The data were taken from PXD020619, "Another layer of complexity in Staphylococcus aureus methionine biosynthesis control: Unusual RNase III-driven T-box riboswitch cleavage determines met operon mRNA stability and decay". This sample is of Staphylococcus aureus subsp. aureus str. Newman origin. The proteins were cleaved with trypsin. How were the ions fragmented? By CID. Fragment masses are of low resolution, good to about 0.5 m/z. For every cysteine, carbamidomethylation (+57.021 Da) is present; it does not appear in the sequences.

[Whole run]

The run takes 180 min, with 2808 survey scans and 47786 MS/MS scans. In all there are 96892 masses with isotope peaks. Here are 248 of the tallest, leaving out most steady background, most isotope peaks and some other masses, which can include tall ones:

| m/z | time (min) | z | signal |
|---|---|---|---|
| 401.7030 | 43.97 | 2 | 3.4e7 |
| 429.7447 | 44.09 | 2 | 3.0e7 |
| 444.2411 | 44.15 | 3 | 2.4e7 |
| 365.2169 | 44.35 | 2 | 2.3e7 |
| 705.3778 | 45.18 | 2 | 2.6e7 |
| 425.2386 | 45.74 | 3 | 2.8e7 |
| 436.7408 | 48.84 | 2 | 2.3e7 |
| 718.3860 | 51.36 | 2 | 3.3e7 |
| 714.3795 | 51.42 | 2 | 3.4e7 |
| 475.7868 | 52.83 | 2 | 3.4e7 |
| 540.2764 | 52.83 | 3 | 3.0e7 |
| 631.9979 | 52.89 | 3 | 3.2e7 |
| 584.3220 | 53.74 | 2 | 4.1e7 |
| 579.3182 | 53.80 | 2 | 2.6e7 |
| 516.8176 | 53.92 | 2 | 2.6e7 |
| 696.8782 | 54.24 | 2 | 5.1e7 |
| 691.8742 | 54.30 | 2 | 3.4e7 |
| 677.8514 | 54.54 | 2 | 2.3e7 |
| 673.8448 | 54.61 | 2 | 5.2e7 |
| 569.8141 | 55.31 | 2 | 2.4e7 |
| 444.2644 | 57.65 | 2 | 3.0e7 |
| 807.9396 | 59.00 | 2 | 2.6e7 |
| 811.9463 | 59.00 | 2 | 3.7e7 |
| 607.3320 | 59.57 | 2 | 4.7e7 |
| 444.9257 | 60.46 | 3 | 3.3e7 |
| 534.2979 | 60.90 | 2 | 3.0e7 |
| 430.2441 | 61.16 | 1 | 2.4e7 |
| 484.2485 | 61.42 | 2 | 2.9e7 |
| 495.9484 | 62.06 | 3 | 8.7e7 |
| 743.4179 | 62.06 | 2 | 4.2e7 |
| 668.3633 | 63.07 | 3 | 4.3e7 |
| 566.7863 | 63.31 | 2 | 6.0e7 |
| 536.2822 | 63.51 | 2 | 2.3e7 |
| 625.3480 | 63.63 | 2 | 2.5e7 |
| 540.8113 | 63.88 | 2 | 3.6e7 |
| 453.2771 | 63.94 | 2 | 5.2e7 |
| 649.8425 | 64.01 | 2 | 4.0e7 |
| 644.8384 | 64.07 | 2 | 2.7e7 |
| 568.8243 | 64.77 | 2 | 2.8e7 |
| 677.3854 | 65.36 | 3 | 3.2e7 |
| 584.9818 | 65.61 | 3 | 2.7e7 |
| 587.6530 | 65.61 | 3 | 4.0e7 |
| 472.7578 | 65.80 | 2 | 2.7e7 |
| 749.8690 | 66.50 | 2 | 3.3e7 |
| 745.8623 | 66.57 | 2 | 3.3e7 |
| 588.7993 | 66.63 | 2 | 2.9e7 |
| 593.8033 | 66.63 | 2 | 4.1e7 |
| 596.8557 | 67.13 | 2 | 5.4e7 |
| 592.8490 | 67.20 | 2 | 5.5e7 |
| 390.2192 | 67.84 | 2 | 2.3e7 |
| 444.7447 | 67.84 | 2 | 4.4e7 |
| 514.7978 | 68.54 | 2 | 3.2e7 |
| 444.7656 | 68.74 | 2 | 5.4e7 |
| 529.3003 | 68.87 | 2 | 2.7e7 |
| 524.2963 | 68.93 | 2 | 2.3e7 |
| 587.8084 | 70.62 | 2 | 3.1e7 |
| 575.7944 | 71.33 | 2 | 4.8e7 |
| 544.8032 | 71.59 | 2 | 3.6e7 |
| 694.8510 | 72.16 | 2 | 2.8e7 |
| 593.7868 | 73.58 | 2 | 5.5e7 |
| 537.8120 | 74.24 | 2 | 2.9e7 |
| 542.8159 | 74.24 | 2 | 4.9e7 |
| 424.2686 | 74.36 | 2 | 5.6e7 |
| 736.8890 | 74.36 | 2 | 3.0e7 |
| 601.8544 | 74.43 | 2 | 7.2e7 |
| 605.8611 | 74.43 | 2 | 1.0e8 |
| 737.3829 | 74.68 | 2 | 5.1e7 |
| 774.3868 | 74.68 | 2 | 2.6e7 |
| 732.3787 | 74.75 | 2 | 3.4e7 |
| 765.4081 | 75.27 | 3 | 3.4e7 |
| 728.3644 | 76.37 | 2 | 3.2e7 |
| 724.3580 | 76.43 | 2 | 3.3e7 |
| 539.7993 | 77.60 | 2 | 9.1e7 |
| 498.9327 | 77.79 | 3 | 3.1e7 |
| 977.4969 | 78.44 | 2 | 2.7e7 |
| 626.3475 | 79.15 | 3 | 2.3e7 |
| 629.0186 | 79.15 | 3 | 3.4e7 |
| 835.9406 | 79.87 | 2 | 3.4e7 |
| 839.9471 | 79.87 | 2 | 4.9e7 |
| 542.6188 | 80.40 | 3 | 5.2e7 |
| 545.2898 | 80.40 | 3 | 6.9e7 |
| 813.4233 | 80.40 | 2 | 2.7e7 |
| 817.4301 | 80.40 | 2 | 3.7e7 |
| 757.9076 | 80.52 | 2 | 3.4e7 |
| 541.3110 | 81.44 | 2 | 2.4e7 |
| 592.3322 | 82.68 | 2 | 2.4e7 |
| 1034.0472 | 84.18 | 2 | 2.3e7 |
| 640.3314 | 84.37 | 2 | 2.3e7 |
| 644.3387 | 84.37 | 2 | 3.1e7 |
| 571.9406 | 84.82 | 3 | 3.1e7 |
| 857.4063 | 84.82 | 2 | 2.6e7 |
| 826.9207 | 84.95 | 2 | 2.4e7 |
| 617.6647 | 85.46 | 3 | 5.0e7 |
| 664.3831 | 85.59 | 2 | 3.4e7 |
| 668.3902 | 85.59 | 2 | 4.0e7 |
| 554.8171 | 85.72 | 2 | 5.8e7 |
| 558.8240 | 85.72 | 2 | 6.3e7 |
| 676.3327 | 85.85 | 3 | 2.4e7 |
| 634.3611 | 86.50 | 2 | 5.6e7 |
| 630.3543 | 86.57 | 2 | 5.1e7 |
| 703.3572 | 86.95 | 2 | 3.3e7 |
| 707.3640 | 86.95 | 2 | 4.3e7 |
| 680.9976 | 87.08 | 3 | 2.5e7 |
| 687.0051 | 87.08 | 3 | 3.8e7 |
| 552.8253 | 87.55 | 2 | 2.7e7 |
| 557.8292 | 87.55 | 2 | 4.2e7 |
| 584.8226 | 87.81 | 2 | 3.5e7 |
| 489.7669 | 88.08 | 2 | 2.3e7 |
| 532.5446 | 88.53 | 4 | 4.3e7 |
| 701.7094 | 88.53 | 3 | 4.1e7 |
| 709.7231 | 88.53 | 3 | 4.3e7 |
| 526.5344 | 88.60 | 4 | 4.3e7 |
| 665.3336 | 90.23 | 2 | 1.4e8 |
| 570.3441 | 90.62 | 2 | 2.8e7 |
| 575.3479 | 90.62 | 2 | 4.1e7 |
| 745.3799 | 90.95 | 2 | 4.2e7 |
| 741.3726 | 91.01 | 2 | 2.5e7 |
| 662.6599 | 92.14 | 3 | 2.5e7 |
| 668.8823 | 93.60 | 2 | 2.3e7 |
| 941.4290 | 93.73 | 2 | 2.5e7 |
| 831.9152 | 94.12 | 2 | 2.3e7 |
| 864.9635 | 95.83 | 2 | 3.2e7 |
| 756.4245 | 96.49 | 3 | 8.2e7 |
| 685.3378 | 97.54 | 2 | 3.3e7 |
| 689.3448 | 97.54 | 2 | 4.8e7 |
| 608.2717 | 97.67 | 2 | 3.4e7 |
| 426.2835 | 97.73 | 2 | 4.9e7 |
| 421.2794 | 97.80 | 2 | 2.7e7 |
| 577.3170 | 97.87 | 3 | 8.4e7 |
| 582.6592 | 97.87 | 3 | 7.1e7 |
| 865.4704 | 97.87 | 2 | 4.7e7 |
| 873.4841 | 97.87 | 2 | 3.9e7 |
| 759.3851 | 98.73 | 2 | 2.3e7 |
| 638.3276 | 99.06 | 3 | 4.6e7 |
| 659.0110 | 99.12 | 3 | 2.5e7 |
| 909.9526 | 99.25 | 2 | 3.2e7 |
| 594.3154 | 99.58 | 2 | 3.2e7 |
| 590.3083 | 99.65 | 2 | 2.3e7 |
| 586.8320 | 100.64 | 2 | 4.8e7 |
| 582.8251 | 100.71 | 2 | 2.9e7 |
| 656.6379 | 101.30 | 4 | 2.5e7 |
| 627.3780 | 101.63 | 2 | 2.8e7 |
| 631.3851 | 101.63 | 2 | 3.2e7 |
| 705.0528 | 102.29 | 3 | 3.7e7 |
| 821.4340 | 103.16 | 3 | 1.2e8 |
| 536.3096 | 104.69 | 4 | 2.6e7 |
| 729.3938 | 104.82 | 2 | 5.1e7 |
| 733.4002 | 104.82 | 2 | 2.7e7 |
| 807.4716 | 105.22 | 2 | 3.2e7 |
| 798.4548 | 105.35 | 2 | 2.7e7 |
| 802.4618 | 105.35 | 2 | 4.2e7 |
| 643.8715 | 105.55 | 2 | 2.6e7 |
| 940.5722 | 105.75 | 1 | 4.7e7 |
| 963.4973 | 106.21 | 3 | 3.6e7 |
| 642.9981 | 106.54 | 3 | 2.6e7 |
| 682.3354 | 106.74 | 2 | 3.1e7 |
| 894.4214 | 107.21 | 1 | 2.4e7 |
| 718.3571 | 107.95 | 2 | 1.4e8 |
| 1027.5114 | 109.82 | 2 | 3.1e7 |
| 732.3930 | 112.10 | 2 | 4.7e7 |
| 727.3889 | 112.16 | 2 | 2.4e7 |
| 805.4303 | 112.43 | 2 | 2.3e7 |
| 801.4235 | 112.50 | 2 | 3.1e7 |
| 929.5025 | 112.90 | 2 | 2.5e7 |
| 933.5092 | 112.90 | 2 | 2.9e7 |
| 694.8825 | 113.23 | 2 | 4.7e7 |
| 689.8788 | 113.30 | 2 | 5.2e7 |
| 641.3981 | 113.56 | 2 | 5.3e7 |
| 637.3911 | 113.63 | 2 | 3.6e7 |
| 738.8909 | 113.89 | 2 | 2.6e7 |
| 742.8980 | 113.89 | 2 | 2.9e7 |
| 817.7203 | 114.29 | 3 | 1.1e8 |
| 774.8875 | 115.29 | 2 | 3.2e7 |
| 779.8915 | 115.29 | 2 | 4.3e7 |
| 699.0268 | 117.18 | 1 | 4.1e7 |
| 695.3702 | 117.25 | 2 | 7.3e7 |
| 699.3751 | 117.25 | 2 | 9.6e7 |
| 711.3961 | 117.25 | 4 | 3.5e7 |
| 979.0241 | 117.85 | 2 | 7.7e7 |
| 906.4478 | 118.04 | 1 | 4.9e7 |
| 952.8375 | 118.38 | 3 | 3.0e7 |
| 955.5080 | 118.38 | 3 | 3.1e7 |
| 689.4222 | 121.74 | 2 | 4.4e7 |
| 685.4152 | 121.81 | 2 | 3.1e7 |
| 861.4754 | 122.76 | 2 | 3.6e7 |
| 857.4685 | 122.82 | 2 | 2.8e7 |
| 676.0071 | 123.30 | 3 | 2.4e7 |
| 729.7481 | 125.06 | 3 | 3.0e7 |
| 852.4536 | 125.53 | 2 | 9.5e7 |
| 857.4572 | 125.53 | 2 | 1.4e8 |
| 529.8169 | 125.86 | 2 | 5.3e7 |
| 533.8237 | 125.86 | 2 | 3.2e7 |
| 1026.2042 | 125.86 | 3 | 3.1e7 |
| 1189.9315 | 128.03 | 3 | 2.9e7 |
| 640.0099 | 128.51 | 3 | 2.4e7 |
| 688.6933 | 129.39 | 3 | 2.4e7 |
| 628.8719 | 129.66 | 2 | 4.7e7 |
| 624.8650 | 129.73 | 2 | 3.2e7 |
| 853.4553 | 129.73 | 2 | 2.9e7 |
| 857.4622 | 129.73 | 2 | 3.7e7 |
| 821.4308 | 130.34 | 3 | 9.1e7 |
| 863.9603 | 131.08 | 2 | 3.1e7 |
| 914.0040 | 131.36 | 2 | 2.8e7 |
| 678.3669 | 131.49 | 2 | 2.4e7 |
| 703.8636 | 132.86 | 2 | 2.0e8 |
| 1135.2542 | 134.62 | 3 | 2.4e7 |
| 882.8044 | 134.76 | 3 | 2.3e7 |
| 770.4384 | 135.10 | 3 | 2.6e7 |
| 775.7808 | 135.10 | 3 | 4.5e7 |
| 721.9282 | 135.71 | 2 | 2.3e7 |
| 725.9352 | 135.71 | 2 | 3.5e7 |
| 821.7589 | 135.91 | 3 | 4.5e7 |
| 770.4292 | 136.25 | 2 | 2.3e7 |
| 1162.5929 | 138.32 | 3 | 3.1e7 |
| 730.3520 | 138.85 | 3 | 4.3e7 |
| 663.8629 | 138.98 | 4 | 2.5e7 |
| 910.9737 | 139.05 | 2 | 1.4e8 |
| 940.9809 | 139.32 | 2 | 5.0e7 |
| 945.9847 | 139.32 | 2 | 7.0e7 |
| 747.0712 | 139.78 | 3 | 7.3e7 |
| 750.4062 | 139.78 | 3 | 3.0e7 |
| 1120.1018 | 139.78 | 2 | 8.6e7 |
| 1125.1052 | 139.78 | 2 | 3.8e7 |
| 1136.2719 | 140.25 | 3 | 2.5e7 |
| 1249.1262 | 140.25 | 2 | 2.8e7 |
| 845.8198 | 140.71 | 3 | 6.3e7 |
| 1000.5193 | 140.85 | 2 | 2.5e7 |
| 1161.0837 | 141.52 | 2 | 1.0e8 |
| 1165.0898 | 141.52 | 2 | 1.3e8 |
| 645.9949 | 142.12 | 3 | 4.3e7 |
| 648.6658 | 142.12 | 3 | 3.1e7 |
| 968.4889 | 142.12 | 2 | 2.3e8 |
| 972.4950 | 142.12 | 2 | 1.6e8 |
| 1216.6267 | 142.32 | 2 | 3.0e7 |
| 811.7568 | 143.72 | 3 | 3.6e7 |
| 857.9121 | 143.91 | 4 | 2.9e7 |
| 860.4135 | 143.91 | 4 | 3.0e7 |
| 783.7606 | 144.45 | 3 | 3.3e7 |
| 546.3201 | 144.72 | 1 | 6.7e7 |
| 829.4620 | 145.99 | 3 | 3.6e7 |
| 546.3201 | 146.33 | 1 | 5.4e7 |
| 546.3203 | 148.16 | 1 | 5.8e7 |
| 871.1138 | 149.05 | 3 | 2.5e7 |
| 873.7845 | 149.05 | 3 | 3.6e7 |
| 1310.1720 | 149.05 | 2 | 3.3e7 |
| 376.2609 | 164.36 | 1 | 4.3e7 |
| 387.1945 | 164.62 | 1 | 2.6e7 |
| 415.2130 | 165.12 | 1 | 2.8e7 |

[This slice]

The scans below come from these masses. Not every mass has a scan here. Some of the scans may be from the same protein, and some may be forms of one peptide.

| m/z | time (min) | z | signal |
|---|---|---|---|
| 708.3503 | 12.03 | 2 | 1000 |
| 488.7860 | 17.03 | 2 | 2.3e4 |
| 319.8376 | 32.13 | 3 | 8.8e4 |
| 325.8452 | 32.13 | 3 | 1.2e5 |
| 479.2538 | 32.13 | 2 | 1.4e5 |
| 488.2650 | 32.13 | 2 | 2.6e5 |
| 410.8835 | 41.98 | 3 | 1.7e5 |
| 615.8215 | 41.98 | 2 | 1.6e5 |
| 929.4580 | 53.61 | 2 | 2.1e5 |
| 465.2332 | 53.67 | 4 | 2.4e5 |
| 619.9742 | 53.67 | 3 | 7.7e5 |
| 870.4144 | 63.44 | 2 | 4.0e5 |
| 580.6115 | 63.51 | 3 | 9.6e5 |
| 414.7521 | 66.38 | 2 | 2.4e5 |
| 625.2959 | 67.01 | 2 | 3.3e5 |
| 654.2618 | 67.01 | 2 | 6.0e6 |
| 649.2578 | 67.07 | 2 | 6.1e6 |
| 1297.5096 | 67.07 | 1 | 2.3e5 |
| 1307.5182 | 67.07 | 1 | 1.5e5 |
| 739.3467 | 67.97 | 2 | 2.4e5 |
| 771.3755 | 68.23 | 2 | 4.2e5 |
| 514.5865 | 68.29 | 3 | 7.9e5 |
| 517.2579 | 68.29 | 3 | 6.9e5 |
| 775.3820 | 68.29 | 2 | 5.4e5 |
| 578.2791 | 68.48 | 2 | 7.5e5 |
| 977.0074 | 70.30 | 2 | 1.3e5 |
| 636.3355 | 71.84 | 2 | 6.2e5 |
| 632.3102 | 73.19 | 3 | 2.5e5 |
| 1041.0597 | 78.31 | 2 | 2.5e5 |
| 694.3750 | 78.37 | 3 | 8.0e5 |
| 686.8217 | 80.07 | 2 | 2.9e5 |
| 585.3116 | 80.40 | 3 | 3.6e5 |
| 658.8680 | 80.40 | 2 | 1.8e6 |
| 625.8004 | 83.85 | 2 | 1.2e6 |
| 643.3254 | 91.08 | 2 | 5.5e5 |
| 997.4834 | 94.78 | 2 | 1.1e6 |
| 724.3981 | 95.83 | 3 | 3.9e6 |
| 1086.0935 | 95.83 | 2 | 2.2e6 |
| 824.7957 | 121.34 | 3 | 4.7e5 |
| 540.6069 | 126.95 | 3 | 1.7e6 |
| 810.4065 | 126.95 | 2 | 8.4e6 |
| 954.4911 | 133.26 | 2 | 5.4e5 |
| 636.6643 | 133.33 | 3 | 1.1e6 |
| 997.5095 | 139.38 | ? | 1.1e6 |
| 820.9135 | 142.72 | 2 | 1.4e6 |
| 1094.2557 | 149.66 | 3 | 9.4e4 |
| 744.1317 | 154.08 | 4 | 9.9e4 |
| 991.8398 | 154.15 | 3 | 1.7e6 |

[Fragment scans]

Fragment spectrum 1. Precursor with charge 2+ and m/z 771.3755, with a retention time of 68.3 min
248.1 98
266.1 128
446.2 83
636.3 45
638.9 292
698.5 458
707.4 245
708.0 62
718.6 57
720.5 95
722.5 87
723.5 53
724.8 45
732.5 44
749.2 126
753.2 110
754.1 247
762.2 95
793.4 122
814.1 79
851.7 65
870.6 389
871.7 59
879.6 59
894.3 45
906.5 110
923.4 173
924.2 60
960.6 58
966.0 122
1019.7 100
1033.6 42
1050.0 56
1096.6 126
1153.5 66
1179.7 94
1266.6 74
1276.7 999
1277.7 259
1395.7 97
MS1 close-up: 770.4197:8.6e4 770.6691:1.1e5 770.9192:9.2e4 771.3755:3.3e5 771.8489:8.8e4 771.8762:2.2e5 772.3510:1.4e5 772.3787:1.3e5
Peak annotations:
y4: 446.2
y7 +SME: 793.4
y8 +I: 906.5
y9 +I: 1019.7
y10 +C: 1179.7
y11 +P: 1276.7
y11++: 638.9
y12++ +H: 707.4
b3 +GAH: 266.1
b6 +PCI: 636.3
b7 +I: 749.2
b10 +SME: 1096.6
b11 +G: 1153.5
b12 +L: 1266.6
b13 +E: 1395.7
b3-H2O: 248.1
b13++ or y12-H2O++: 698.5
precursor-H2O++: 762.2
y11 13C: 1277.7
Candidates, best first:
1. GAHPCIISMEGLEK (0.99)

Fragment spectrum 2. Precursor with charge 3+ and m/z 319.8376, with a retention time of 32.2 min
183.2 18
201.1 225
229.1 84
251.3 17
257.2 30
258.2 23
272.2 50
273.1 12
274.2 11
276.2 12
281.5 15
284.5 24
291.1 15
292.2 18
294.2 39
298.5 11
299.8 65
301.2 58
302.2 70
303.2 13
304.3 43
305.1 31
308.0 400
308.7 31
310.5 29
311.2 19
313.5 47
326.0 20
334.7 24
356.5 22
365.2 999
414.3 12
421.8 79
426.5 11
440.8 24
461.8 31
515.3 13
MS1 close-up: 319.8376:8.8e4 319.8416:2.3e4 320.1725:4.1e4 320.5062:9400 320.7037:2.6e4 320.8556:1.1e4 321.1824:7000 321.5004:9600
Peak annotations:
y2 +PR: 272.2
y5++ +VDK: 308.0
y6++ +D: 365.2
y7++ +L: 421.8
b2 +DL: 229.1
a2: 201.1
Candidates, best first:
1. DLDVDKPR (0.99)

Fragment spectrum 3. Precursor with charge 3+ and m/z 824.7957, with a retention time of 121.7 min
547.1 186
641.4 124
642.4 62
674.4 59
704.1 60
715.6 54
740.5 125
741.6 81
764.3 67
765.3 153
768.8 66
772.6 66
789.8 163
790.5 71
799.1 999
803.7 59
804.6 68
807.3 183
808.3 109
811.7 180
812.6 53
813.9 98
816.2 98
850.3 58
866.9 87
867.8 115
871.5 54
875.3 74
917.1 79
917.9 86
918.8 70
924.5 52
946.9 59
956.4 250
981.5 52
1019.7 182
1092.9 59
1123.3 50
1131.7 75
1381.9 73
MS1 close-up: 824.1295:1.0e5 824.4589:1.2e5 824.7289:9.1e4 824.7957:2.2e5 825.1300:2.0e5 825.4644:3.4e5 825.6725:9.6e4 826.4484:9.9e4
Peak annotations:
y6: 641.4
y7 +V: 740.5
y8 +A: 811.7
y9 +I: 924.5
y11 +PA: 1092.9
y11++: 547.1
y15++: 764.3
y16++ +V: 813.9
y18++ +HA: 917.9
b17++: 866.9
y16-H2O++: 804.6
b19-H2O++: 956.4
a10: 1019.7
y6 13C: 642.4
y8 13C: 812.6
Candidates, best first:
1. IILIGEHAVTFGEPAIAVPFNAGK[+8.0142] (0.90)

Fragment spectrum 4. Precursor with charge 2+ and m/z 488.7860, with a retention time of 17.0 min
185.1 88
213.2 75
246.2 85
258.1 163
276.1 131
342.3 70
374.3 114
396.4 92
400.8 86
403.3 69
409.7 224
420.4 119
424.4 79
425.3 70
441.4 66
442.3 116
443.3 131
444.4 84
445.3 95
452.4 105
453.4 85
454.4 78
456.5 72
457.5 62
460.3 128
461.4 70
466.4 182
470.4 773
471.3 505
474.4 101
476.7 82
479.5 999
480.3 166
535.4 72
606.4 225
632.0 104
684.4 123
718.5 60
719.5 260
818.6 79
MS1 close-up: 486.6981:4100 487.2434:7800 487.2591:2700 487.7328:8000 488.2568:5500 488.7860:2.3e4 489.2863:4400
Peak annotations:
y3 +K[+8.0142]EK[+8.0142]: 420.4
y4 +D: 535.4
y5 +A: 606.4
y6 +L: 719.5
y7 +V: 818.6
y7++: 409.7
y8++ +A: 445.3
b3 +SAV: 258.1
b5 +LA: 442.3
y3-NH3: 403.3
b5-H2O: 424.4
precursor-H2O++: 479.5
Candidates, best first:
1. SAVLADK[+8.0142]EK[+8.0142] (0.99)

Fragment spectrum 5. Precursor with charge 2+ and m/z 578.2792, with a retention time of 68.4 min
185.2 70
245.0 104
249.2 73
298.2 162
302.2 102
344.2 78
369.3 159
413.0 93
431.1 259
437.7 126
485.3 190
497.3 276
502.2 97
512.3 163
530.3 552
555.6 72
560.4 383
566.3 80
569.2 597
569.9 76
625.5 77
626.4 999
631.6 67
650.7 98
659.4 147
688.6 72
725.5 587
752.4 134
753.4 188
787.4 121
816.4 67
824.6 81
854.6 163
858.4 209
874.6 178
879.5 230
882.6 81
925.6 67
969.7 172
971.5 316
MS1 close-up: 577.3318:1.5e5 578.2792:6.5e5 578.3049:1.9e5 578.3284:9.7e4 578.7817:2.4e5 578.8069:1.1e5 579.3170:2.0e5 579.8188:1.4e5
Peak annotations:
y1 +R[+10.0083]: 185.2
y2 +L: 298.2
y3 +A: 369.3
y4 +Q: 497.3
y5 +E: 626.4
y6 +V: 725.5
y7 +E: 854.6
y8 +D: 969.7
y8++: 485.3
b3 +DAD: 302.2
b4 +E: 431.1
b5 +V: 530.3
b6 +E: 659.4
b7 +Q: 787.4
b8 +A: 858.4
b9 +L: 971.5
precursor-H2O++: 569.2
Candidates, best first:
1. DADEVEQALR[+10.0083] (0.99)

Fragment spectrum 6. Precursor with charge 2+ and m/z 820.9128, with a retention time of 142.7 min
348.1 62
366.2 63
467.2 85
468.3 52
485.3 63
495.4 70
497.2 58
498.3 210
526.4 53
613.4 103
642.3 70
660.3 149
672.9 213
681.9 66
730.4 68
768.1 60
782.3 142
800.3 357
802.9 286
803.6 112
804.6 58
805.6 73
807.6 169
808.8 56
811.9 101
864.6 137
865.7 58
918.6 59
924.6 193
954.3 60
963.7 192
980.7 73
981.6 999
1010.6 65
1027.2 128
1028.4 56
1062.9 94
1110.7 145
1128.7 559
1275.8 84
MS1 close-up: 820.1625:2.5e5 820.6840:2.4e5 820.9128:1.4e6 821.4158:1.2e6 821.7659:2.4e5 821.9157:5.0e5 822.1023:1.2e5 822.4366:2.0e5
Peak annotations:
y4: 498.3
y5 +D: 613.4
y8 +TPL: 924.6
y9 +G: 981.6
y10 +F: 1128.7
y11 +F: 1275.8
y12++ +S: 681.9
b3 +YDS: 366.2
b5 +FF: 660.3
y7-H2O: 805.6
y9-H2O: 963.7
y10-H2O: 1110.7
y12-H2O++: 672.9
y13-H2O++: 730.4
b3-H2O: 348.1
b5-H2O: 642.3
b7-H2O: 800.3
b9-H2O: 1010.6
a4: 485.3
precursor-H2O++: 811.9
Candidates, best first:
1. YDSFFGTPLDSLLR[+10.0083] (0.99)

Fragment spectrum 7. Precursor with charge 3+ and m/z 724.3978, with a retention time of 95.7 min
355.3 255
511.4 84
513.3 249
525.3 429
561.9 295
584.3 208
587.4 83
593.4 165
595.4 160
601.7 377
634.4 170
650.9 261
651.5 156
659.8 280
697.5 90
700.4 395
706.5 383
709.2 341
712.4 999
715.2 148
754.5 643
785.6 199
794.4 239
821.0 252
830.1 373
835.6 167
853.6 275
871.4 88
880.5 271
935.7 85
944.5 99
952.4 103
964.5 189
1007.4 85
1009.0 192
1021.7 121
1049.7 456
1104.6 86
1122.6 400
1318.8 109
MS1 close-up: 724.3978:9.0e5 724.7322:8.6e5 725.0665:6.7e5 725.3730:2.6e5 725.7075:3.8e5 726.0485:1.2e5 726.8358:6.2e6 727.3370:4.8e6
Peak annotations:
y4: 513.3
y5 +A: 584.3
y6 +L: 697.5
y7 +G: 754.5
y8 +V: 853.6
y10 +PV: 1049.7
y10++: 525.3
b6: 593.4
b7 +I: 706.5
b8 +E: 835.6
b9 +E: 964.5
b10 +G: 1021.7
b10++: 511.4
b11 +T: 1122.6
b11++: 561.9
b13 +PV: 1318.8
b14++ +V: 709.2
b16++ +GL: 794.4
b17++ +A: 830.1
b18++ +T: 880.5
b19++ +Q: 944.5
y12-H2O++: 595.4
b13-H2O++: 650.9
b14-H2O++: 700.4
b16-H2O++: 785.6
b17-H2O++: 821.0
b13++ or y13-H2O++: 659.8
b19-H2O++ or y9-NH3: 935.7
Candidates, best first:
1. HGTIALIEEGTPVVGLATQEK[+8.0142] (0.99)

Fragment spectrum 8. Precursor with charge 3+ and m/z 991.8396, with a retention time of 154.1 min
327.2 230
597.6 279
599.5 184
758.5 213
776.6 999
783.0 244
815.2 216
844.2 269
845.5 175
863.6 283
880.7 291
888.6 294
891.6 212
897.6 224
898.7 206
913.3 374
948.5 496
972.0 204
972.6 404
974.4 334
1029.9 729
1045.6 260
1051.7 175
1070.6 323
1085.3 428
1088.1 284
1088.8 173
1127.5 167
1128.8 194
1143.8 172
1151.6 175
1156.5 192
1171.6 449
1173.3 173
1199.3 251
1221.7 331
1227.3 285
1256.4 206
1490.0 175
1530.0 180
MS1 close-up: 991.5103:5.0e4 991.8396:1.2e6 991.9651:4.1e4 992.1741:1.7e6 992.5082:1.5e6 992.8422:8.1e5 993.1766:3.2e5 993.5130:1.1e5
Peak annotations:
y6: 776.6
y7 +D: 891.6
y13++: 783.0
y19++: 1088.1
b11: 1128.8
b22++: 1173.3
y6-H2O: 758.5
y9-H2O: 1045.6
y18-H2O++: 1029.9
b9-H2O: 880.7
Candidates, best first:
1. VTTAIEAIVDDAPIMEQIATDFLETTR[+10.0083] (0.60)
2. something unlisted (0.40)

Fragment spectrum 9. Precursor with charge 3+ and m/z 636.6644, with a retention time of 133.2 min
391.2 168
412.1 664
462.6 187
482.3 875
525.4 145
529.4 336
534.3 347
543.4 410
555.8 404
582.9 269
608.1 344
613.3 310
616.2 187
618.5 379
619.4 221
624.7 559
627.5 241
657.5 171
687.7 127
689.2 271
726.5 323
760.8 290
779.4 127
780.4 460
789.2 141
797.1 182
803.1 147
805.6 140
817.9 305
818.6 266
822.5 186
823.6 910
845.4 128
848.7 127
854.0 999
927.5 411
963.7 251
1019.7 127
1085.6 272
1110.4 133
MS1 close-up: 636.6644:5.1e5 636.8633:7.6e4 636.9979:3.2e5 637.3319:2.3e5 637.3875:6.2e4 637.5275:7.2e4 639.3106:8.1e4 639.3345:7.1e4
Peak annotations:
y5: 613.3
y6 +L: 726.5
y7 +P: 823.6
b6: 780.4
b7 +F: 927.5
b9 +GT: 1085.6
b9++: 543.4
y7-H2O: 805.6
b9-H2O++: 534.3
b10-H2O++: 582.9
b14-H2O++: 797.1
Candidates, best first:
1. TR[+10.0083]YDSFFGTPLDSLLR[+10.0083] (0.85)
2. something unlisted (0.15)

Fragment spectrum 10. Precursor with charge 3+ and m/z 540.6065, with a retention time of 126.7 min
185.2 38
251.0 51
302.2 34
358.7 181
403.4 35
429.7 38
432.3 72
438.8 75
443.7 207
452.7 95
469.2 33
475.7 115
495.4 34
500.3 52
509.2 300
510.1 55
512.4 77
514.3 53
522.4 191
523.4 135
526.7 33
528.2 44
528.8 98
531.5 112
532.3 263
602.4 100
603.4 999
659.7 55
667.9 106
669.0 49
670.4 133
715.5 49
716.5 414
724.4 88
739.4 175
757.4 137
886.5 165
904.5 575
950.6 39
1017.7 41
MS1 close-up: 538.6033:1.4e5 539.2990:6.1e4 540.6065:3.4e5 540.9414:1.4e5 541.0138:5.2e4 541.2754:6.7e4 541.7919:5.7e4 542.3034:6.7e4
Peak annotations:
y3 +TFK[+8.0142]: 403.4
y4 +E: 532.3
y5 +A: 603.4
y6 +L: 716.5
y6++: 358.7
y7++ +F: 432.3
y8 +S: 950.6
y8++: 475.7
b2 +SP: 185.2
b6: 670.4
b7 +S: 757.4
b8 +F: 904.5
b8++: 452.7
b9 +L: 1017.7
b9++: 509.2
y4-H2O: 514.3
y9-H2O++: 531.5
b7-H2O: 739.4
b8-H2O: 886.5
b8-H2O++: 443.7
b9-H2O++: 500.3
b13-H2O++: 724.4
Candidates, best first:
1. SPEQVESFLAETFK[+8.0142] (0.99)

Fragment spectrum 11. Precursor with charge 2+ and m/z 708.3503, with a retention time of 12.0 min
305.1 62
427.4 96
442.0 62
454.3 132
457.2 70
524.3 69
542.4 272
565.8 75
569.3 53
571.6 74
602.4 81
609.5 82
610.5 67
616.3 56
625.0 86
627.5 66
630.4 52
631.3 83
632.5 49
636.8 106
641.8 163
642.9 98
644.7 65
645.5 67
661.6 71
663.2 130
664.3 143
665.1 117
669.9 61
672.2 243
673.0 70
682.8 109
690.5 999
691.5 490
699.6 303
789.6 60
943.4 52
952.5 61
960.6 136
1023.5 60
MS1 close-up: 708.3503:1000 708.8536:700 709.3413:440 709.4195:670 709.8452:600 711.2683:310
Peak annotations: nothing assigned
Candidates, best first: not identified

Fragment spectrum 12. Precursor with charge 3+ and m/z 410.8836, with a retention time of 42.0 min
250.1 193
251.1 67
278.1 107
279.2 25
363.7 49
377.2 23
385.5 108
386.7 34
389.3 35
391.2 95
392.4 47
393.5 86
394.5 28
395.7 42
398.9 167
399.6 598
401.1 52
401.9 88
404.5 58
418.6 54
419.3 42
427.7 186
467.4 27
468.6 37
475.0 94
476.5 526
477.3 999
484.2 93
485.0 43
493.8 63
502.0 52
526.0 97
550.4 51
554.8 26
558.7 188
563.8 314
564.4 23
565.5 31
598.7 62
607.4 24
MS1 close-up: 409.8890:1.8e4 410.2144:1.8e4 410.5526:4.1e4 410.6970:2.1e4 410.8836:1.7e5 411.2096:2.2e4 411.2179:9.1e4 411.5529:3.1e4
Peak annotations:
y6++: 363.7
y7++ +Q: 427.7
y8++ +V: 477.3
y9++ +Y: 558.7
b2 +NY: 278.1
b3 +V: 377.2
a2 or y2-H2O: 250.1
Candidates, best first:
1. NYVQSHSFIK[+8.0142] (0.99)

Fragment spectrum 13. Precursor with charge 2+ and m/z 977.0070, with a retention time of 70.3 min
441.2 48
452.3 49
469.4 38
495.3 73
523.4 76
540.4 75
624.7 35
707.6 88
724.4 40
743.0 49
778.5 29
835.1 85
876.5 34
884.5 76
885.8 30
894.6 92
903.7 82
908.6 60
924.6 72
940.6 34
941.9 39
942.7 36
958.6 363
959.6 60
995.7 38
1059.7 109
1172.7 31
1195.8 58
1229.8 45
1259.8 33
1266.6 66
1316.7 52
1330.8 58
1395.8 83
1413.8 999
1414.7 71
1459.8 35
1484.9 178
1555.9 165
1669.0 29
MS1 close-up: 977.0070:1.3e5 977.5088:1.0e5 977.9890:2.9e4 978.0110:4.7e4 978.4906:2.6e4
Peak annotations: nothing assigned
Candidates, best first: no peptide assigned

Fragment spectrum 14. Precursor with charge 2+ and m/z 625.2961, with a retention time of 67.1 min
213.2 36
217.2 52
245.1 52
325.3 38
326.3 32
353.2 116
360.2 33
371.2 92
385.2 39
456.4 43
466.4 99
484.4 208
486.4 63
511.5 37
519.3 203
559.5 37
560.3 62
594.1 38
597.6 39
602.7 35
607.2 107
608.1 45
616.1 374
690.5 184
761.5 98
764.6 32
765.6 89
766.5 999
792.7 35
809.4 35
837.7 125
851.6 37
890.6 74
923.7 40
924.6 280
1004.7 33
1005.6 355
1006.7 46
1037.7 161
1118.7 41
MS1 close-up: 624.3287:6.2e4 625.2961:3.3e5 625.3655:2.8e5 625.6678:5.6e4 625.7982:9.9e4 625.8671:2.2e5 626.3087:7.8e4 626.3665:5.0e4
Peak annotations:
y4: 486.4
y6 +GF: 690.5
y7 +A: 761.5
y8 +E: 890.6
y9 +D: 1005.6
y10 +L: 1118.7
b2 +ML: 245.1
b3 +D: 360.2
b5 +EA: 560.3
b7 +GF: 764.6
a2: 217.2
precursor-H2O++: 616.1
y9 13C: 1006.7
Candidates, best first:
1. MLDEAGFTETK[+8.0142] (0.99)

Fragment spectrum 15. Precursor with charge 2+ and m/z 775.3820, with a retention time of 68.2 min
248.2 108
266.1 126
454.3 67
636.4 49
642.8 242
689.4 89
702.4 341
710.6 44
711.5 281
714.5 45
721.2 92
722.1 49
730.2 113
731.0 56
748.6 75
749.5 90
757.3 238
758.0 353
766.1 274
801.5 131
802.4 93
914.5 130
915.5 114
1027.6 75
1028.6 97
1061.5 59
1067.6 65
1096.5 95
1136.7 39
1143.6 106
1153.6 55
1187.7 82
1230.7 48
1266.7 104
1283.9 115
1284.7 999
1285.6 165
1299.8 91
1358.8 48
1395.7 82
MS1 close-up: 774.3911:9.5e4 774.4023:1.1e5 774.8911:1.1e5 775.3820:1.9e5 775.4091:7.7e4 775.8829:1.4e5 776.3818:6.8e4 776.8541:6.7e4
Against scan 1, this peptide measures about 8.01 Da heavier. Recurring here: scan 1's b3, b6, b7, b10, b11, b12 and b13. Moved by the same mass: that scan's y4 to 454.3, y7 to 801.5, y8 to 914.5, y9 to 1027.6, y10 to 1187.7.
Peak annotations:
y4: 454.3
y6 +ME: 714.5
y7 +S: 801.5
y8 +I: 914.5
y9 +I: 1027.6
y10 +C: 1187.7
y11 +P: 1284.7
y11++: 642.8
y12++ +H: 711.5
b3 +GAH: 266.1
b6 +PCI: 636.4
b7 +I: 749.5
b10 +SME: 1096.5
b11 +G: 1153.6
b12 +L: 1266.7
b13 +E: 1395.7
y12-H2O++: 702.4
b3-H2O: 248.2
y11 13C: 1285.6
Candidates, best first:
1. GAHPCIISMEGLEK[+8.0142] (0.99)

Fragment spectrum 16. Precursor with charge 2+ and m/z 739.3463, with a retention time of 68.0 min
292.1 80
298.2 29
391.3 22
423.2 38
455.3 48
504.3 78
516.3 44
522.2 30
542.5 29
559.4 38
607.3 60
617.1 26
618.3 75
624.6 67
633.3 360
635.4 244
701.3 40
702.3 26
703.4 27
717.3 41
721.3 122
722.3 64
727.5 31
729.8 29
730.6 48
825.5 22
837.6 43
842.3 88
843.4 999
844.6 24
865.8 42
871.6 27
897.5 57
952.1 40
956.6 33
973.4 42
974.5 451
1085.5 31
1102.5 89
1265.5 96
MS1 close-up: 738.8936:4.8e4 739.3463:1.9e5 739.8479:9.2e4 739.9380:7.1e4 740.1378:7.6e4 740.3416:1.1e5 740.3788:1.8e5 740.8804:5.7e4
Peak annotations:
y4: 516.3
y7 +PTE: 843.4
y8 +M: 974.5
y9 +Q: 1102.5
y10 +Y: 1265.5
y10++: 633.3
b4: 504.3
b5 +M: 635.4
y7-H2O: 825.5
y8-H2O: 956.6
y9-NH3: 1085.5
b5-NH3: 618.3
a5: 607.3
y7 13C: 844.6
Candidates, best first:
1. LVYQMPTEDESR[+10.0083] (0.90)

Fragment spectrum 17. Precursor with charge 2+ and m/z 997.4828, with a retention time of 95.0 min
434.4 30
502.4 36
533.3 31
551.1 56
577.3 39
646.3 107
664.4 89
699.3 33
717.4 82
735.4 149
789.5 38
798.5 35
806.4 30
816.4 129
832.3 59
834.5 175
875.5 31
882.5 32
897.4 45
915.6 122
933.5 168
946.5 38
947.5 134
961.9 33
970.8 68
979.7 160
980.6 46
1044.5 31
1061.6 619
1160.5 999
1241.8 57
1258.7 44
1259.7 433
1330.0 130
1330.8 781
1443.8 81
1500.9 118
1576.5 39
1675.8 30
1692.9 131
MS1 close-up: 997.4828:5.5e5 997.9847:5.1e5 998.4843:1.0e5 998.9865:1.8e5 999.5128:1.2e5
Peak annotations:
y4: 502.4
y8: 947.5
y9 +N: 1061.6
y10 +V: 1160.5
y11 +V: 1259.7
y12 +A: 1330.8
y13 +I: 1443.8
y14 +G: 1500.9
b6: 551.1
b7 +I: 664.4
b8 +A: 735.4
b9 +V: 834.5
b10 +V: 933.5
b17: 1692.9
y9-NH3: 1044.5
y11-H2O: 1241.8
b6-H2O: 533.3
b7-H2O: 646.3
b9-H2O: 816.4
b10-H2O: 915.6
b17-NH3: 1675.8
a9: 806.4
b8-H2O or y6: 717.4
Candidates, best first:
1. GYDSAGIAVVNDDNTTVFK[+8.0142] (0.99)

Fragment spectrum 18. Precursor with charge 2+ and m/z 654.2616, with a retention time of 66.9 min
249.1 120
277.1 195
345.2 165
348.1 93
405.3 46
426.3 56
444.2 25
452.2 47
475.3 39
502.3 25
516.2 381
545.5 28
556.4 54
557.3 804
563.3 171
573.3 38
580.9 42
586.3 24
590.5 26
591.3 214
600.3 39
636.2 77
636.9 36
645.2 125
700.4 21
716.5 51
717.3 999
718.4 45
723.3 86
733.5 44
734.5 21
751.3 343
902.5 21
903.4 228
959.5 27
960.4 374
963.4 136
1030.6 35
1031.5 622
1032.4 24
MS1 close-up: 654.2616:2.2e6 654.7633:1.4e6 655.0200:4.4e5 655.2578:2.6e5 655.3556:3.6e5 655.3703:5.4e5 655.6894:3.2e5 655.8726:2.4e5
Peak annotations:
y2 +CR[+10.0083]: 345.2
y4 +PD: 557.3
y5 +C: 717.3
y6 +W: 903.4
y6++: 452.2
y7 +G: 960.4
y8 +A: 1031.5
y8++: 516.2
y9++ +E: 580.9
b2 +FE: 277.1
b3 +A: 348.1
b4 +G: 405.3
b5 +W: 591.3
b6 +C: 751.3
b8 +PD: 963.4
y5-NH3: 700.4
b5-H2O: 573.3
a2: 249.1
a5: 563.3
a6: 723.3
precursor-H2O++: 645.2
y5 13C: 718.4
y8 13C: 1032.4
Candidates, best first:
1. FEAGWCPDCR[+10.0083] (0.99)

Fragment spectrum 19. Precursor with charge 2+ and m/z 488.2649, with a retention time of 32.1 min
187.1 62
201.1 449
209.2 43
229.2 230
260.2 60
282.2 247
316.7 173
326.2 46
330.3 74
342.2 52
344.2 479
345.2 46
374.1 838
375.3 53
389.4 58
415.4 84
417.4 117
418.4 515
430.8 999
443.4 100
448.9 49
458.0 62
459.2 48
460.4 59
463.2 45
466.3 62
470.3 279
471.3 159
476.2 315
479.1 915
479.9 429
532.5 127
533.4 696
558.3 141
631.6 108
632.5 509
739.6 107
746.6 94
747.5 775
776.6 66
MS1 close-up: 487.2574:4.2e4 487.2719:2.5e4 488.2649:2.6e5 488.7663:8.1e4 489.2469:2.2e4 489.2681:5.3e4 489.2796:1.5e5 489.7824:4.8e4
Relative to scan 2, this peptide measures about 18.02 Da heavier. Recurring here: that scan's b2. Shifted by that mass, divided by the ion's charge: scan 2's y5++ to 316.7, y6++ to 374.1, y7++ to 430.8.
Peak annotations:
y2 +PR[+10.0083]: 282.2
y3 +K[+8.0142]: 418.4
y4 +D: 533.4
y5 +V: 632.5
y5++: 316.7
y6 +D: 747.5
y6++: 374.1
y7++ +L: 430.8
b2 +DL: 229.2
b3 +D: 344.2
b4 +V: 443.4
b5 +D: 558.3
b3-H2O: 326.2
a2: 201.1
precursor-H2O++: 479.1
Candidates, best first:
1. DLDVDK[+8.0142]PR[+10.0083] (0.99)

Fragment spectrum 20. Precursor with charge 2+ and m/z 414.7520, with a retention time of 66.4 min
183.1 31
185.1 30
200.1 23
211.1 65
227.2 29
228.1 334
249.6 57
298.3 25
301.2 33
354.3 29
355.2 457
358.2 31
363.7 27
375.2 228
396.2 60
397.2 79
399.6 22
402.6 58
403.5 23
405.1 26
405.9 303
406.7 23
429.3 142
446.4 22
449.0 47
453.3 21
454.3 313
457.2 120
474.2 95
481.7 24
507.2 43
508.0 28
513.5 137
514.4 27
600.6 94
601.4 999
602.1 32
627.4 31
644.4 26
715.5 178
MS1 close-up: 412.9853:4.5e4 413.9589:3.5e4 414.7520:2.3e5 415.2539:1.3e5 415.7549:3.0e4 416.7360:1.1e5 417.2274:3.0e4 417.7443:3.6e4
Peak annotations:
y1 +R[+10.0083]: 185.1
y2 +I: 298.3
y3 +G: 355.2
y4 +V: 454.3
y5 +F: 601.4
y5++: 301.2
y6 +N: 715.5
b2 +IN: 228.1
b3 +F: 375.2
b4 +V: 474.2
b6 +GI: 644.4
b2-NH3: 211.1
b4-NH3: 457.2
b6-NH3: 627.4
a2: 200.1
precursor-H2O++: 405.9
Candidates, best first:
1. INFVGIR[+10.0083] (0.99)

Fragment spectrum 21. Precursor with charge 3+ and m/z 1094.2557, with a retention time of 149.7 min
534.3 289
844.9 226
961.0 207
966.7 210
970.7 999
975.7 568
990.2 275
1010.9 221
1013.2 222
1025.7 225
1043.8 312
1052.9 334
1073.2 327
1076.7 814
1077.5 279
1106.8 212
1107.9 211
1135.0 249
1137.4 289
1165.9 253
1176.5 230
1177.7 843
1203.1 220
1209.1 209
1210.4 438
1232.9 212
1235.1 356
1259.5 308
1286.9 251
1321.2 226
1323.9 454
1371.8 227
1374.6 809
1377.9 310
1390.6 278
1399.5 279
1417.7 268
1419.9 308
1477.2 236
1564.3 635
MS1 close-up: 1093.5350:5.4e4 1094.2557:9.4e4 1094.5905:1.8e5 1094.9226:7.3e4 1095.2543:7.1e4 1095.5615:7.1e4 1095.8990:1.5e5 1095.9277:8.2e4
Peak annotations:
y4: 534.3
y8: 975.7
y9 +M: 1106.8
y10 +A: 1177.7
y22++: 1176.5
b19++: 961.0
b21++ +AL: 1052.9
b24++ +AML: 1210.4
b26++ +QV: 1323.9
b27++ +T: 1374.6
b30++ +SEY: 1564.3
b10-NH3: 970.7
b21-H2O++: 1043.8
b28++ or b14-NH3: 1417.7
Candidates, best first:
1. NK[+8.0142]SPLLLGVGEGFNVIASDALAMLQVTSEYK[+8.0142] (0.90)

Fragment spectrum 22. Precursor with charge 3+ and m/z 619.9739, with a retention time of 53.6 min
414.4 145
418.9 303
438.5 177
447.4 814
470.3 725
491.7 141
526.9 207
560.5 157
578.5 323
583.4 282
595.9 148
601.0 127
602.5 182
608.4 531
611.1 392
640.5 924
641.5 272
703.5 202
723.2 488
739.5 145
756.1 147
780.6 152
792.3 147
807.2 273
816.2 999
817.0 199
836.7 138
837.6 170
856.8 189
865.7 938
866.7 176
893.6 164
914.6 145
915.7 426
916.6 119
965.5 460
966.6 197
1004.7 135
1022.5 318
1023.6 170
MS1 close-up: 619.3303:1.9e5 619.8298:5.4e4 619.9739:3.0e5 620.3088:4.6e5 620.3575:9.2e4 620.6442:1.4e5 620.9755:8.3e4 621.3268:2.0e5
Peak annotations:
y4: 470.3
y5 +I: 583.4
y6 +G: 640.5
y7 +V: 739.5
y8 +P: 836.7
y8++: 418.9
y9 +G: 893.6
y9++: 447.4
y11++ +FD: 578.5
y14++ +SSD: 723.2
y15++ +D: 780.6
y16++ +A: 816.2
y17++ +V: 865.7
b4: 414.4
b7 +SSD: 703.5
b9 +FD: 965.5
b10 +G: 1022.5
b11++ +P: 560.5
b16++: 792.3
y9-H2O++: 438.5
b12-H2O++: 601.0
y6 13C: 641.5
b9 13C: 966.6
b10 13C: 1023.6
Candidates, best first:
1. KVADSSDFDGPVGIGHTR (0.99)

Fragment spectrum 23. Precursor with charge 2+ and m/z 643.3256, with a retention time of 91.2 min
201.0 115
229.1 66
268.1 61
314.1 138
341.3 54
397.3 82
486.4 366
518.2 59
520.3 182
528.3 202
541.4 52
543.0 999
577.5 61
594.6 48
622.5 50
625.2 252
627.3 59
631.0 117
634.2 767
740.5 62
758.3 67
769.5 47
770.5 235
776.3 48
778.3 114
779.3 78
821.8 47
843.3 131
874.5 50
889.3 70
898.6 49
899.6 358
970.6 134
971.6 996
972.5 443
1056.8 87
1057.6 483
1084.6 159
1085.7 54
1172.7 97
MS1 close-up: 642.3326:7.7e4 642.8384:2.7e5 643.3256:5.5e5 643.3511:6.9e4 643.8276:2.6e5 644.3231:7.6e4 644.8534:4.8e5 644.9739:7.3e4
Peak annotations:
y2 +LK[+8.0142]: 268.1
y3 +E: 397.3
y4 +M: 528.3
y6 +EI: 770.5
y7 +E: 899.6
y8 +A: 970.6
y9 +S: 1057.6
y10 +D: 1172.7
b2 +ID: 229.1
b7: 758.3
b8 +M: 889.3
y9-H2O++: 520.3
b6-H2O: 627.3
b7-H2O: 740.5
precursor-H2O++: 634.2
Candidates, best first:
1. IDSAEEIMELK[+8.0142] (0.99)

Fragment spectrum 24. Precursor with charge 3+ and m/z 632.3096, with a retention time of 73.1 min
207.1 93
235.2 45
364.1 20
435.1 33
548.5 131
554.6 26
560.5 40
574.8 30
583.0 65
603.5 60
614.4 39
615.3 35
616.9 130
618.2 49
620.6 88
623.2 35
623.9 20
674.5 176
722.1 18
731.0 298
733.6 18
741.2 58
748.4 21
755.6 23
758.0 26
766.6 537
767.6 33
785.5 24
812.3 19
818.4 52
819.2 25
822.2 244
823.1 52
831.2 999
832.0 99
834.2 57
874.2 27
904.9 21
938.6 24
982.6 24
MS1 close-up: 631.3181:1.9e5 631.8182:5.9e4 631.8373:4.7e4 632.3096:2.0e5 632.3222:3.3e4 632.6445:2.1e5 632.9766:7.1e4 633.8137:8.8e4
Peak annotations:
y5: 618.2
y8 +HNI: 982.6
y9++ +H: 560.5
y10++ +L: 616.9
y11++ +D: 674.5
y12++ +I: 731.0
y13++ +A: 766.6
y14++ +E: 831.2
b2 +SF: 235.2
b3 +E: 364.1
b4 +A: 435.1
b10++: 583.0
b13++ +IYE: 785.5
a2: 207.1
a7: 748.4
b5 or y14-H2O+++: 548.5
y14-H2O++ or y14-NH3++: 822.2
Candidates, best first:
1. SFEAIDLHHNIYENGK[+8.0142] (0.99)

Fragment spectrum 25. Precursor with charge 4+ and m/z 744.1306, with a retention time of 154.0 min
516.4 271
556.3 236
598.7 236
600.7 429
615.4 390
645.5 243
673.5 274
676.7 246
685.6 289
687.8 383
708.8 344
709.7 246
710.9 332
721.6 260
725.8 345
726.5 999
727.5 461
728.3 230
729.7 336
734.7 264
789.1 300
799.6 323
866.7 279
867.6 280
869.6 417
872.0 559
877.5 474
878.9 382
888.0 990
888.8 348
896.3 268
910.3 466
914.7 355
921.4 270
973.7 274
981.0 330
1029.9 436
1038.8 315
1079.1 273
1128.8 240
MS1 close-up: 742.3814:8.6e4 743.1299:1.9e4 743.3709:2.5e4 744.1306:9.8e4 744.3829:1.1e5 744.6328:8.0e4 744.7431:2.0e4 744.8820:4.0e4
Peak annotations:
y4: 516.4
y15++: 888.0
y17++ +DA: 981.0
y18++ +D: 1038.8
b6: 615.4
b8 +AI: 799.6
b11 +VDD: 1128.8
y19-H2O++: 1079.1
Candidates, best first:
1. VTTAIEAIVDDAPIMEQIATDFLETTR[+10.0083] (0.25)
2. something unlisted (0.75)

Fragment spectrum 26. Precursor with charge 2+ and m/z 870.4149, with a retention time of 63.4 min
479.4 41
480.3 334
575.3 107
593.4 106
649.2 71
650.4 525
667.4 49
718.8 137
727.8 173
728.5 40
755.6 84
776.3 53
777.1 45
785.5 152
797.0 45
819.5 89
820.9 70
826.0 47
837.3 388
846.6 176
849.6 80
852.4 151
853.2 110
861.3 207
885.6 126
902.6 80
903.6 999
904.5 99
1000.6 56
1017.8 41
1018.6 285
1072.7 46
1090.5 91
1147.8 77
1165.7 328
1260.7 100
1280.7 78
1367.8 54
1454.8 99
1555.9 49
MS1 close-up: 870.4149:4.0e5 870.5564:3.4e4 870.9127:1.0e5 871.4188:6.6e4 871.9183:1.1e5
Peak annotations:
y4: 480.3
y5 +I: 593.4
y6 +G: 650.4
y8 +PV: 846.6
y9 +G: 903.6
y10 +D: 1018.6
y11 +F: 1165.7
y12 +D: 1280.7
y13 +S: 1367.8
y15++ +DS: 785.5
y16++ +A: 820.9
b6: 575.3
b8 +FD: 837.3
b11 +GPV: 1090.5
b13 +GI: 1260.7
b16 +GHT: 1555.9
y9-H2O: 885.6
y10-H2O: 1000.6
y11-H2O: 1147.8
b8-H2O: 819.5
b15-H2O++ or y14-H2O++: 718.8
y14++ or b15++: 727.8
y14 or b15: 1454.8
precursor-H2O++: 861.3
y9 13C: 904.5
Candidates, best first:
1. VADSSDFDGPVGIGHTR[+10.0083] (0.99)

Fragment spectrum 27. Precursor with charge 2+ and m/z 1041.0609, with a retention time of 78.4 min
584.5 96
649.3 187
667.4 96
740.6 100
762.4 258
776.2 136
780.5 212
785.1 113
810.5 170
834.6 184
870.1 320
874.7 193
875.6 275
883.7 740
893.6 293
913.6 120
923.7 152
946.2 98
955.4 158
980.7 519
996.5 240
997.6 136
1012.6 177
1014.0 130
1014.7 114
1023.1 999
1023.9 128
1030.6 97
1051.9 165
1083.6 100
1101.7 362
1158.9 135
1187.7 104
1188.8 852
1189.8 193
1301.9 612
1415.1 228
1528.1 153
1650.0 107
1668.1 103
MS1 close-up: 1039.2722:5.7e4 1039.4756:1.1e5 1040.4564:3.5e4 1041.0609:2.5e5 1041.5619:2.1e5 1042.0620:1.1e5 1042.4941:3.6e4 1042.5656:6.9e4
Peak annotations:
y6: 584.5
y9 +PEI: 923.7
y10 +G: 980.7
y12 +HA: 1188.8
y13 +L: 1301.9
y14 +L: 1415.1
y15 +L: 1528.1
y17++ +HT: 883.7
b6: 667.4
b7 +L: 780.5
b8 +L: 893.6
b9 +H: 1030.6
b10 +A: 1101.7
b11 +G: 1158.9
b15++: 785.1
b16 +V: 1668.1
b16++: 834.6
b17++ +A: 870.1
b18++ +S: 913.6
y17-H2O++: 874.7
b6-H2O: 649.3
b7-H2O: 762.4
b8-H2O: 875.6
b9-H2O: 1012.6
b16-H2O: 1650.0
y12 13C: 1189.8
Candidates, best first:
1. EADHTLLLHAGPEIAVASTK[+8.0142] (0.99)

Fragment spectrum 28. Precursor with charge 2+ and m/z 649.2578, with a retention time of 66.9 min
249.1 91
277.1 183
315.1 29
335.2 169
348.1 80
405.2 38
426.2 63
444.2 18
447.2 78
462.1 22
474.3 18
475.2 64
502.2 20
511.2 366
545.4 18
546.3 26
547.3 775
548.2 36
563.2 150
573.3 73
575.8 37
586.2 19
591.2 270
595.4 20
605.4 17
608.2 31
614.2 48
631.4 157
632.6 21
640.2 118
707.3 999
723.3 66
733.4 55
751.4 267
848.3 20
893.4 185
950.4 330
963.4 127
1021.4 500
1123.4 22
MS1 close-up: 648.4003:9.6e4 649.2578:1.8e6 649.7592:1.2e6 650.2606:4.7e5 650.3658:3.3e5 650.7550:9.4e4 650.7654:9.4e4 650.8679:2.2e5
Compared with scan 18, the neutral mass is about 10.01 Da lighter. The peaks in common include that scan's b2, b3, b4, b5, b6 and b8. Moved by the same mass, divided by the ion's charge: scan 18's y2 to 335.2, y4 to 547.3, y5 to 707.3, y6 to 893.4, y6++ to 447.2.
Peak annotations:
y2 +CR: 335.2
y4 +PD: 547.3
y5 +C: 707.3
y6 +W: 893.4
y6++: 447.2
y7 +G: 950.4
y8 +A: 1021.4
y8++: 511.2
y9++ +E: 575.8
b2 +FE: 277.1
b3 +A: 348.1
b4 +G: 405.2
b5 +W: 591.2
b6 +C: 751.4
b7 +P: 848.3
b8 +D: 963.4
b9 +C: 1123.4
b5-H2O: 573.3
b6-H2O: 733.4
a2: 249.1
a5: 563.2
a6: 723.3
precursor-H2O++: 640.2
y4 13C: 548.2
Candidates, best first:
1. FEAGWCPDCR (0.99)

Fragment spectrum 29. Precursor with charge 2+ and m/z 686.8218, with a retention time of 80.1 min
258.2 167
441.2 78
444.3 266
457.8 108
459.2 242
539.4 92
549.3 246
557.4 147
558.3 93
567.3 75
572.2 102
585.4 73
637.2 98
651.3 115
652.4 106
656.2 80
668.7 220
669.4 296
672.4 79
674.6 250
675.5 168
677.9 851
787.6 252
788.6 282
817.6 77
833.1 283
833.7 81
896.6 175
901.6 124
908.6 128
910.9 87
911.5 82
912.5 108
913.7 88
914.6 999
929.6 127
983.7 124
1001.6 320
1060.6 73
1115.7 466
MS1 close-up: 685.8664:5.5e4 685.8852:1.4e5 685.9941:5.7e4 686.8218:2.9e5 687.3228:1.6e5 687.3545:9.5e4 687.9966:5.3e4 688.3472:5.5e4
Peak annotations:
y3 +MQR[+10.0083]: 444.3
y4 +I: 557.4
y6 +EM: 817.6
y7 +P: 914.6
y7++: 457.8
y8 +S: 1001.6
y9 +N: 1115.7
b2 +AW: 258.2
b4 +NS: 459.2
b8: 929.6
b9 +M: 1060.6
b4-H2O: 441.2
b8-H2O: 911.5
b8-NH3: 912.5
a8: 901.6
y4-H2O or b5-NH3: 539.4
precursor-H2O++: 677.9
Candidates, best first:
1. AWNSPEMIMQR[+10.0083] (0.99)

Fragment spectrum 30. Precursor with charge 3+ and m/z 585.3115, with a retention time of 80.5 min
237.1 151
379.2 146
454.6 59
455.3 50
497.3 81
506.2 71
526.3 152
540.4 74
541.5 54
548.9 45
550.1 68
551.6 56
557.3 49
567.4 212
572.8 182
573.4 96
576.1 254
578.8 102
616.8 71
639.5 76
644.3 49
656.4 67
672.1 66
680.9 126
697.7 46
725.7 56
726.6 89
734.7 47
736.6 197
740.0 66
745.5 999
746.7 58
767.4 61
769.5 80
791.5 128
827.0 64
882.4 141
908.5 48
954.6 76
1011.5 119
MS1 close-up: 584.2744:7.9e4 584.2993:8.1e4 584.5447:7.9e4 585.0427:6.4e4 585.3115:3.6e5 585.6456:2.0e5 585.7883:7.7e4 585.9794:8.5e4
Peak annotations:
y6: 656.4
y7 +L: 769.5
y8 +I: 882.4
y10++ +NH: 567.4
y11++ +V: 616.8
y12++ +Q: 680.9
y13++ +E: 745.5
y13+++: 497.3
y14++ +Y: 827.0
b9++: 550.1
y13-H2O++: 736.6
b14-H2O++: 791.5
a2: 237.1
Candidates, best first:
1. TYEQVNHILTLDTAK[+8.0142] (0.99)

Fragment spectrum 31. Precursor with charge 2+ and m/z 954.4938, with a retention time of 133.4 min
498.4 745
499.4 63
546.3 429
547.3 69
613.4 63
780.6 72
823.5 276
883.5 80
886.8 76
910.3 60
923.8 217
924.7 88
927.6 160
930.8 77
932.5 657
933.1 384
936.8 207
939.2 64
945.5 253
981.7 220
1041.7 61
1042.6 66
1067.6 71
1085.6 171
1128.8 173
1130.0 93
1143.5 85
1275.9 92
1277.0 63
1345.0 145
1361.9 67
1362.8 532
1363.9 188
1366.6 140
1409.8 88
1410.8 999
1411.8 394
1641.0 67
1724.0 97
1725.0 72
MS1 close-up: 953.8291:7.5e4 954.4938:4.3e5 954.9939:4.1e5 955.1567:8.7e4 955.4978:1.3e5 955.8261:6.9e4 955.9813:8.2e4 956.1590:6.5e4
Same neutral mass as scan 9, in a different charge state and at about the same time. The peaks in common include scan 9's b6, b7, b9, y5 and y7.
Peak annotations:
y4: 498.4
y5 +D: 613.4
y7 +PL: 823.5
y8 +T: 924.7
y9 +G: 981.7
y10 +F: 1128.8
y11 +F: 1275.9
y12 +S: 1362.8
y14 +YD: 1641.0
b4: 546.3
b6 +SF: 780.6
b7 +F: 927.6
b9 +GT: 1085.6
b12 +PLD: 1410.8
b15 +SLL: 1724.0
b9-H2O: 1067.6
precursor-H2O++: 945.5
y4 13C: 499.4
b4 13C: 547.3
y11 13C: 1277.0
y12 13C: 1363.9
b12 13C: 1411.8
b15 13C: 1725.0
Candidates, best first:
1. TR[+10.0083]YDSFFGTPLDSLLR[+10.0083] (0.99)

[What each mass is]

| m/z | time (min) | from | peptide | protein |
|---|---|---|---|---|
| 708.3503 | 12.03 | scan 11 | unknown | - |
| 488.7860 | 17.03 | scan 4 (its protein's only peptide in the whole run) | SAVLADK[+8.0142]EK[+8.0142] | Uncharacterized protein (A0A6A8FF83) (rests on one peptide) |
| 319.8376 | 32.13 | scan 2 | DLDVDKPR | glmS |
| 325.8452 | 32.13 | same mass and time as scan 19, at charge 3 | DLDVDK[+8.0142]PR[+10.0083] | glmS |
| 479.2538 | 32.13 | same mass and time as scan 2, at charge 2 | DLDVDKPR | glmS |
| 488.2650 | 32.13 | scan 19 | DLDVDK[+8.0142]PR[+10.0083] | glmS |
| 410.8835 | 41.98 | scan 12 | NYVQSHSFIK[+8.0142] | nadE |
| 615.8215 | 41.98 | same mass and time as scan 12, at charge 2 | NYVQSHSFIK[+8.0142] | nadE |
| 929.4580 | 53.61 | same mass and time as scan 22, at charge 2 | KVADSSDFDGPVGIGHTR | glmS |
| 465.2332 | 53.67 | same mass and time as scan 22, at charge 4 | KVADSSDFDGPVGIGHTR | glmS |
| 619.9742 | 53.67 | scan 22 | KVADSSDFDGPVGIGHTR | glmS |
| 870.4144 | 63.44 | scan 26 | VADSSDFDGPVGIGHTR[+10.0083] | glmS |
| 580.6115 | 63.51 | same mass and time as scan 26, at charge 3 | VADSSDFDGPVGIGHTR[+10.0083] | glmS |
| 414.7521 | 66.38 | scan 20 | INFVGIR[+10.0083] | nadE |
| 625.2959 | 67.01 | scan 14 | MLDEAGFTETK[+8.0142] | nadE |
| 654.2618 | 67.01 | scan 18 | FEAGWCPDCR[+10.0083] | Uncharacterized protein (A0A0H3K7P7) |
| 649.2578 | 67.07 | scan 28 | FEAGWCPDCR | Uncharacterized protein (A0A0H3K7P7) |
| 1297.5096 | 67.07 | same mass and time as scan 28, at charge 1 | FEAGWCPDCR | Uncharacterized protein (A0A0H3K7P7) |
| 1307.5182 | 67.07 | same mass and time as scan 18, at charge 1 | FEAGWCPDCR[+10.0083] | Uncharacterized protein (A0A0H3K7P7) |
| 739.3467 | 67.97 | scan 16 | LVYQMPTEDESR[+10.0083] | nadE |
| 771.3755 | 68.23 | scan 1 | GAHPCIISMEGLEK | glmS |
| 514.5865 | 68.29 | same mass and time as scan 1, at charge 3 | GAHPCIISMEGLEK | glmS |
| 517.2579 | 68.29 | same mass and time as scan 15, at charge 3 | GAHPCIISMEGLEK[+8.0142] | glmS |
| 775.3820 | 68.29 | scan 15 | GAHPCIISMEGLEK[+8.0142] | glmS |
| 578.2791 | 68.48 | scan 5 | DADEVEQALR[+10.0083] | nadE |
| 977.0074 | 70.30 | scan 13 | unknown | - |
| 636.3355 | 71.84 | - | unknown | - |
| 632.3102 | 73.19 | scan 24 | SFEAIDLHHNIYENGK[+8.0142] | nadE |
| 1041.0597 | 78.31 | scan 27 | EADHTLLLHAGPEIAVASTK[+8.0142] | glmS |
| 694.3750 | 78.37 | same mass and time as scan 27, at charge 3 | EADHTLLLHAGPEIAVASTK[+8.0142] | glmS |
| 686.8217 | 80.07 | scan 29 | AWNSPEMIMQR[+10.0083] | Phage anti-repressor (A0A0H3K970) |
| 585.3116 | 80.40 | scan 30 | TYEQVNHILTLDTAK[+8.0142] | Phage anti-repressor (A0A0H3K970) |
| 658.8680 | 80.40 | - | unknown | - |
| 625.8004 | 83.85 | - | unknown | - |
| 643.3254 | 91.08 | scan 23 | IDSAEEIMELK[+8.0142] | nadE |
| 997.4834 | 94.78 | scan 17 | GYDSAGIAVVNDDNTTVFK[+8.0142] | glmS |
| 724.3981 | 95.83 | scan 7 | HGTIALIEEGTPVVGLATQEK[+8.0142] | a variant or close relative of glmS |
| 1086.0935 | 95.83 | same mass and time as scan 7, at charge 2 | HGTIALIEEGTPVVGLATQEK[+8.0142] | a variant or close relative of glmS |
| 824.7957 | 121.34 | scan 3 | IILIGEHAVTFGEPAIAVPFNAGK[+8.0142] | mvaK1 |
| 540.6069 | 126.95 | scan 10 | SPEQVESFLAETFK[+8.0142] | Uncharacterized protein (A0A0H3K7P7) |
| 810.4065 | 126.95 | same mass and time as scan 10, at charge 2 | SPEQVESFLAETFK[+8.0142] | Uncharacterized protein (A0A0H3K7P7) |
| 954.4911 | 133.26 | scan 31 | TR[+10.0083]YDSFFGTPLDSLLR[+10.0083] | Isochorismatase family protein (A0A0H3K9A7) |
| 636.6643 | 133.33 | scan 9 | TR[+10.0083]YDSFFGTPLDSLLR[+10.0083] | Isochorismatase family protein (A0A0H3K9A7) |
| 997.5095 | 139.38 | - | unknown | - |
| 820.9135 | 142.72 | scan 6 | YDSFFGTPLDSLLR[+10.0083] | Isochorismatase family protein (A0A0H3K9A7) |
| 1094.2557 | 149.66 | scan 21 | NK[+8.0142]SPLLLGVGEGFNVIASDALAMLQVTSEYK[+8.0142] | glmS |
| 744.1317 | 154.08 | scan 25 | VTTAIEAIVDDAPIMEQIATDFLETTR[+10.0083] (only a guess) | glmS, if the peptide is right |
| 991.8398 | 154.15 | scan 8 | VTTAIEAIVDDAPIMEQIATDFLETTR[+10.0083] (uncertain) | glmS, if the peptide is right |

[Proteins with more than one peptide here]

- Scans 1, 2, 7, 15, 17, 19, 21, 22, 26 and 27: 8 peptides of Glutamine--fructose-6-phosphate aminotransferase [isomerizing] (glmS, P64227) or of its close relatives. Scans 8 and 25 may belong here too.
- Scans 5, 12, 14, 16, 20, 23 and 24: 7 peptides of NH(3)-dependent NAD(+) synthetase (nadE, A0A380EL27). These scans cover residues 155-161, 177-187, 309-336, 406-416, 421-430 and 477-486 of its 661 residues.
- Scans 6, 9 and 31: 2 peptides of Isochorismatase family protein (NWMN_1856, A0A0H3K9A7). These scans cover residues 105-120 of its 186 residues.
- Scans 10, 18 and 28: 2 peptides of Uncharacterized protein (NWMN_0774, A0A0H3K7P7). These scans cover residues 24-33 and 93-106 of its 106 residues.
- Scans 29 and 30: 2 peptides of Phage anti-repressor (NWMN_1811, A0A0H3K970). These scans cover residues 74-88 and 112-122 of its 248 residues.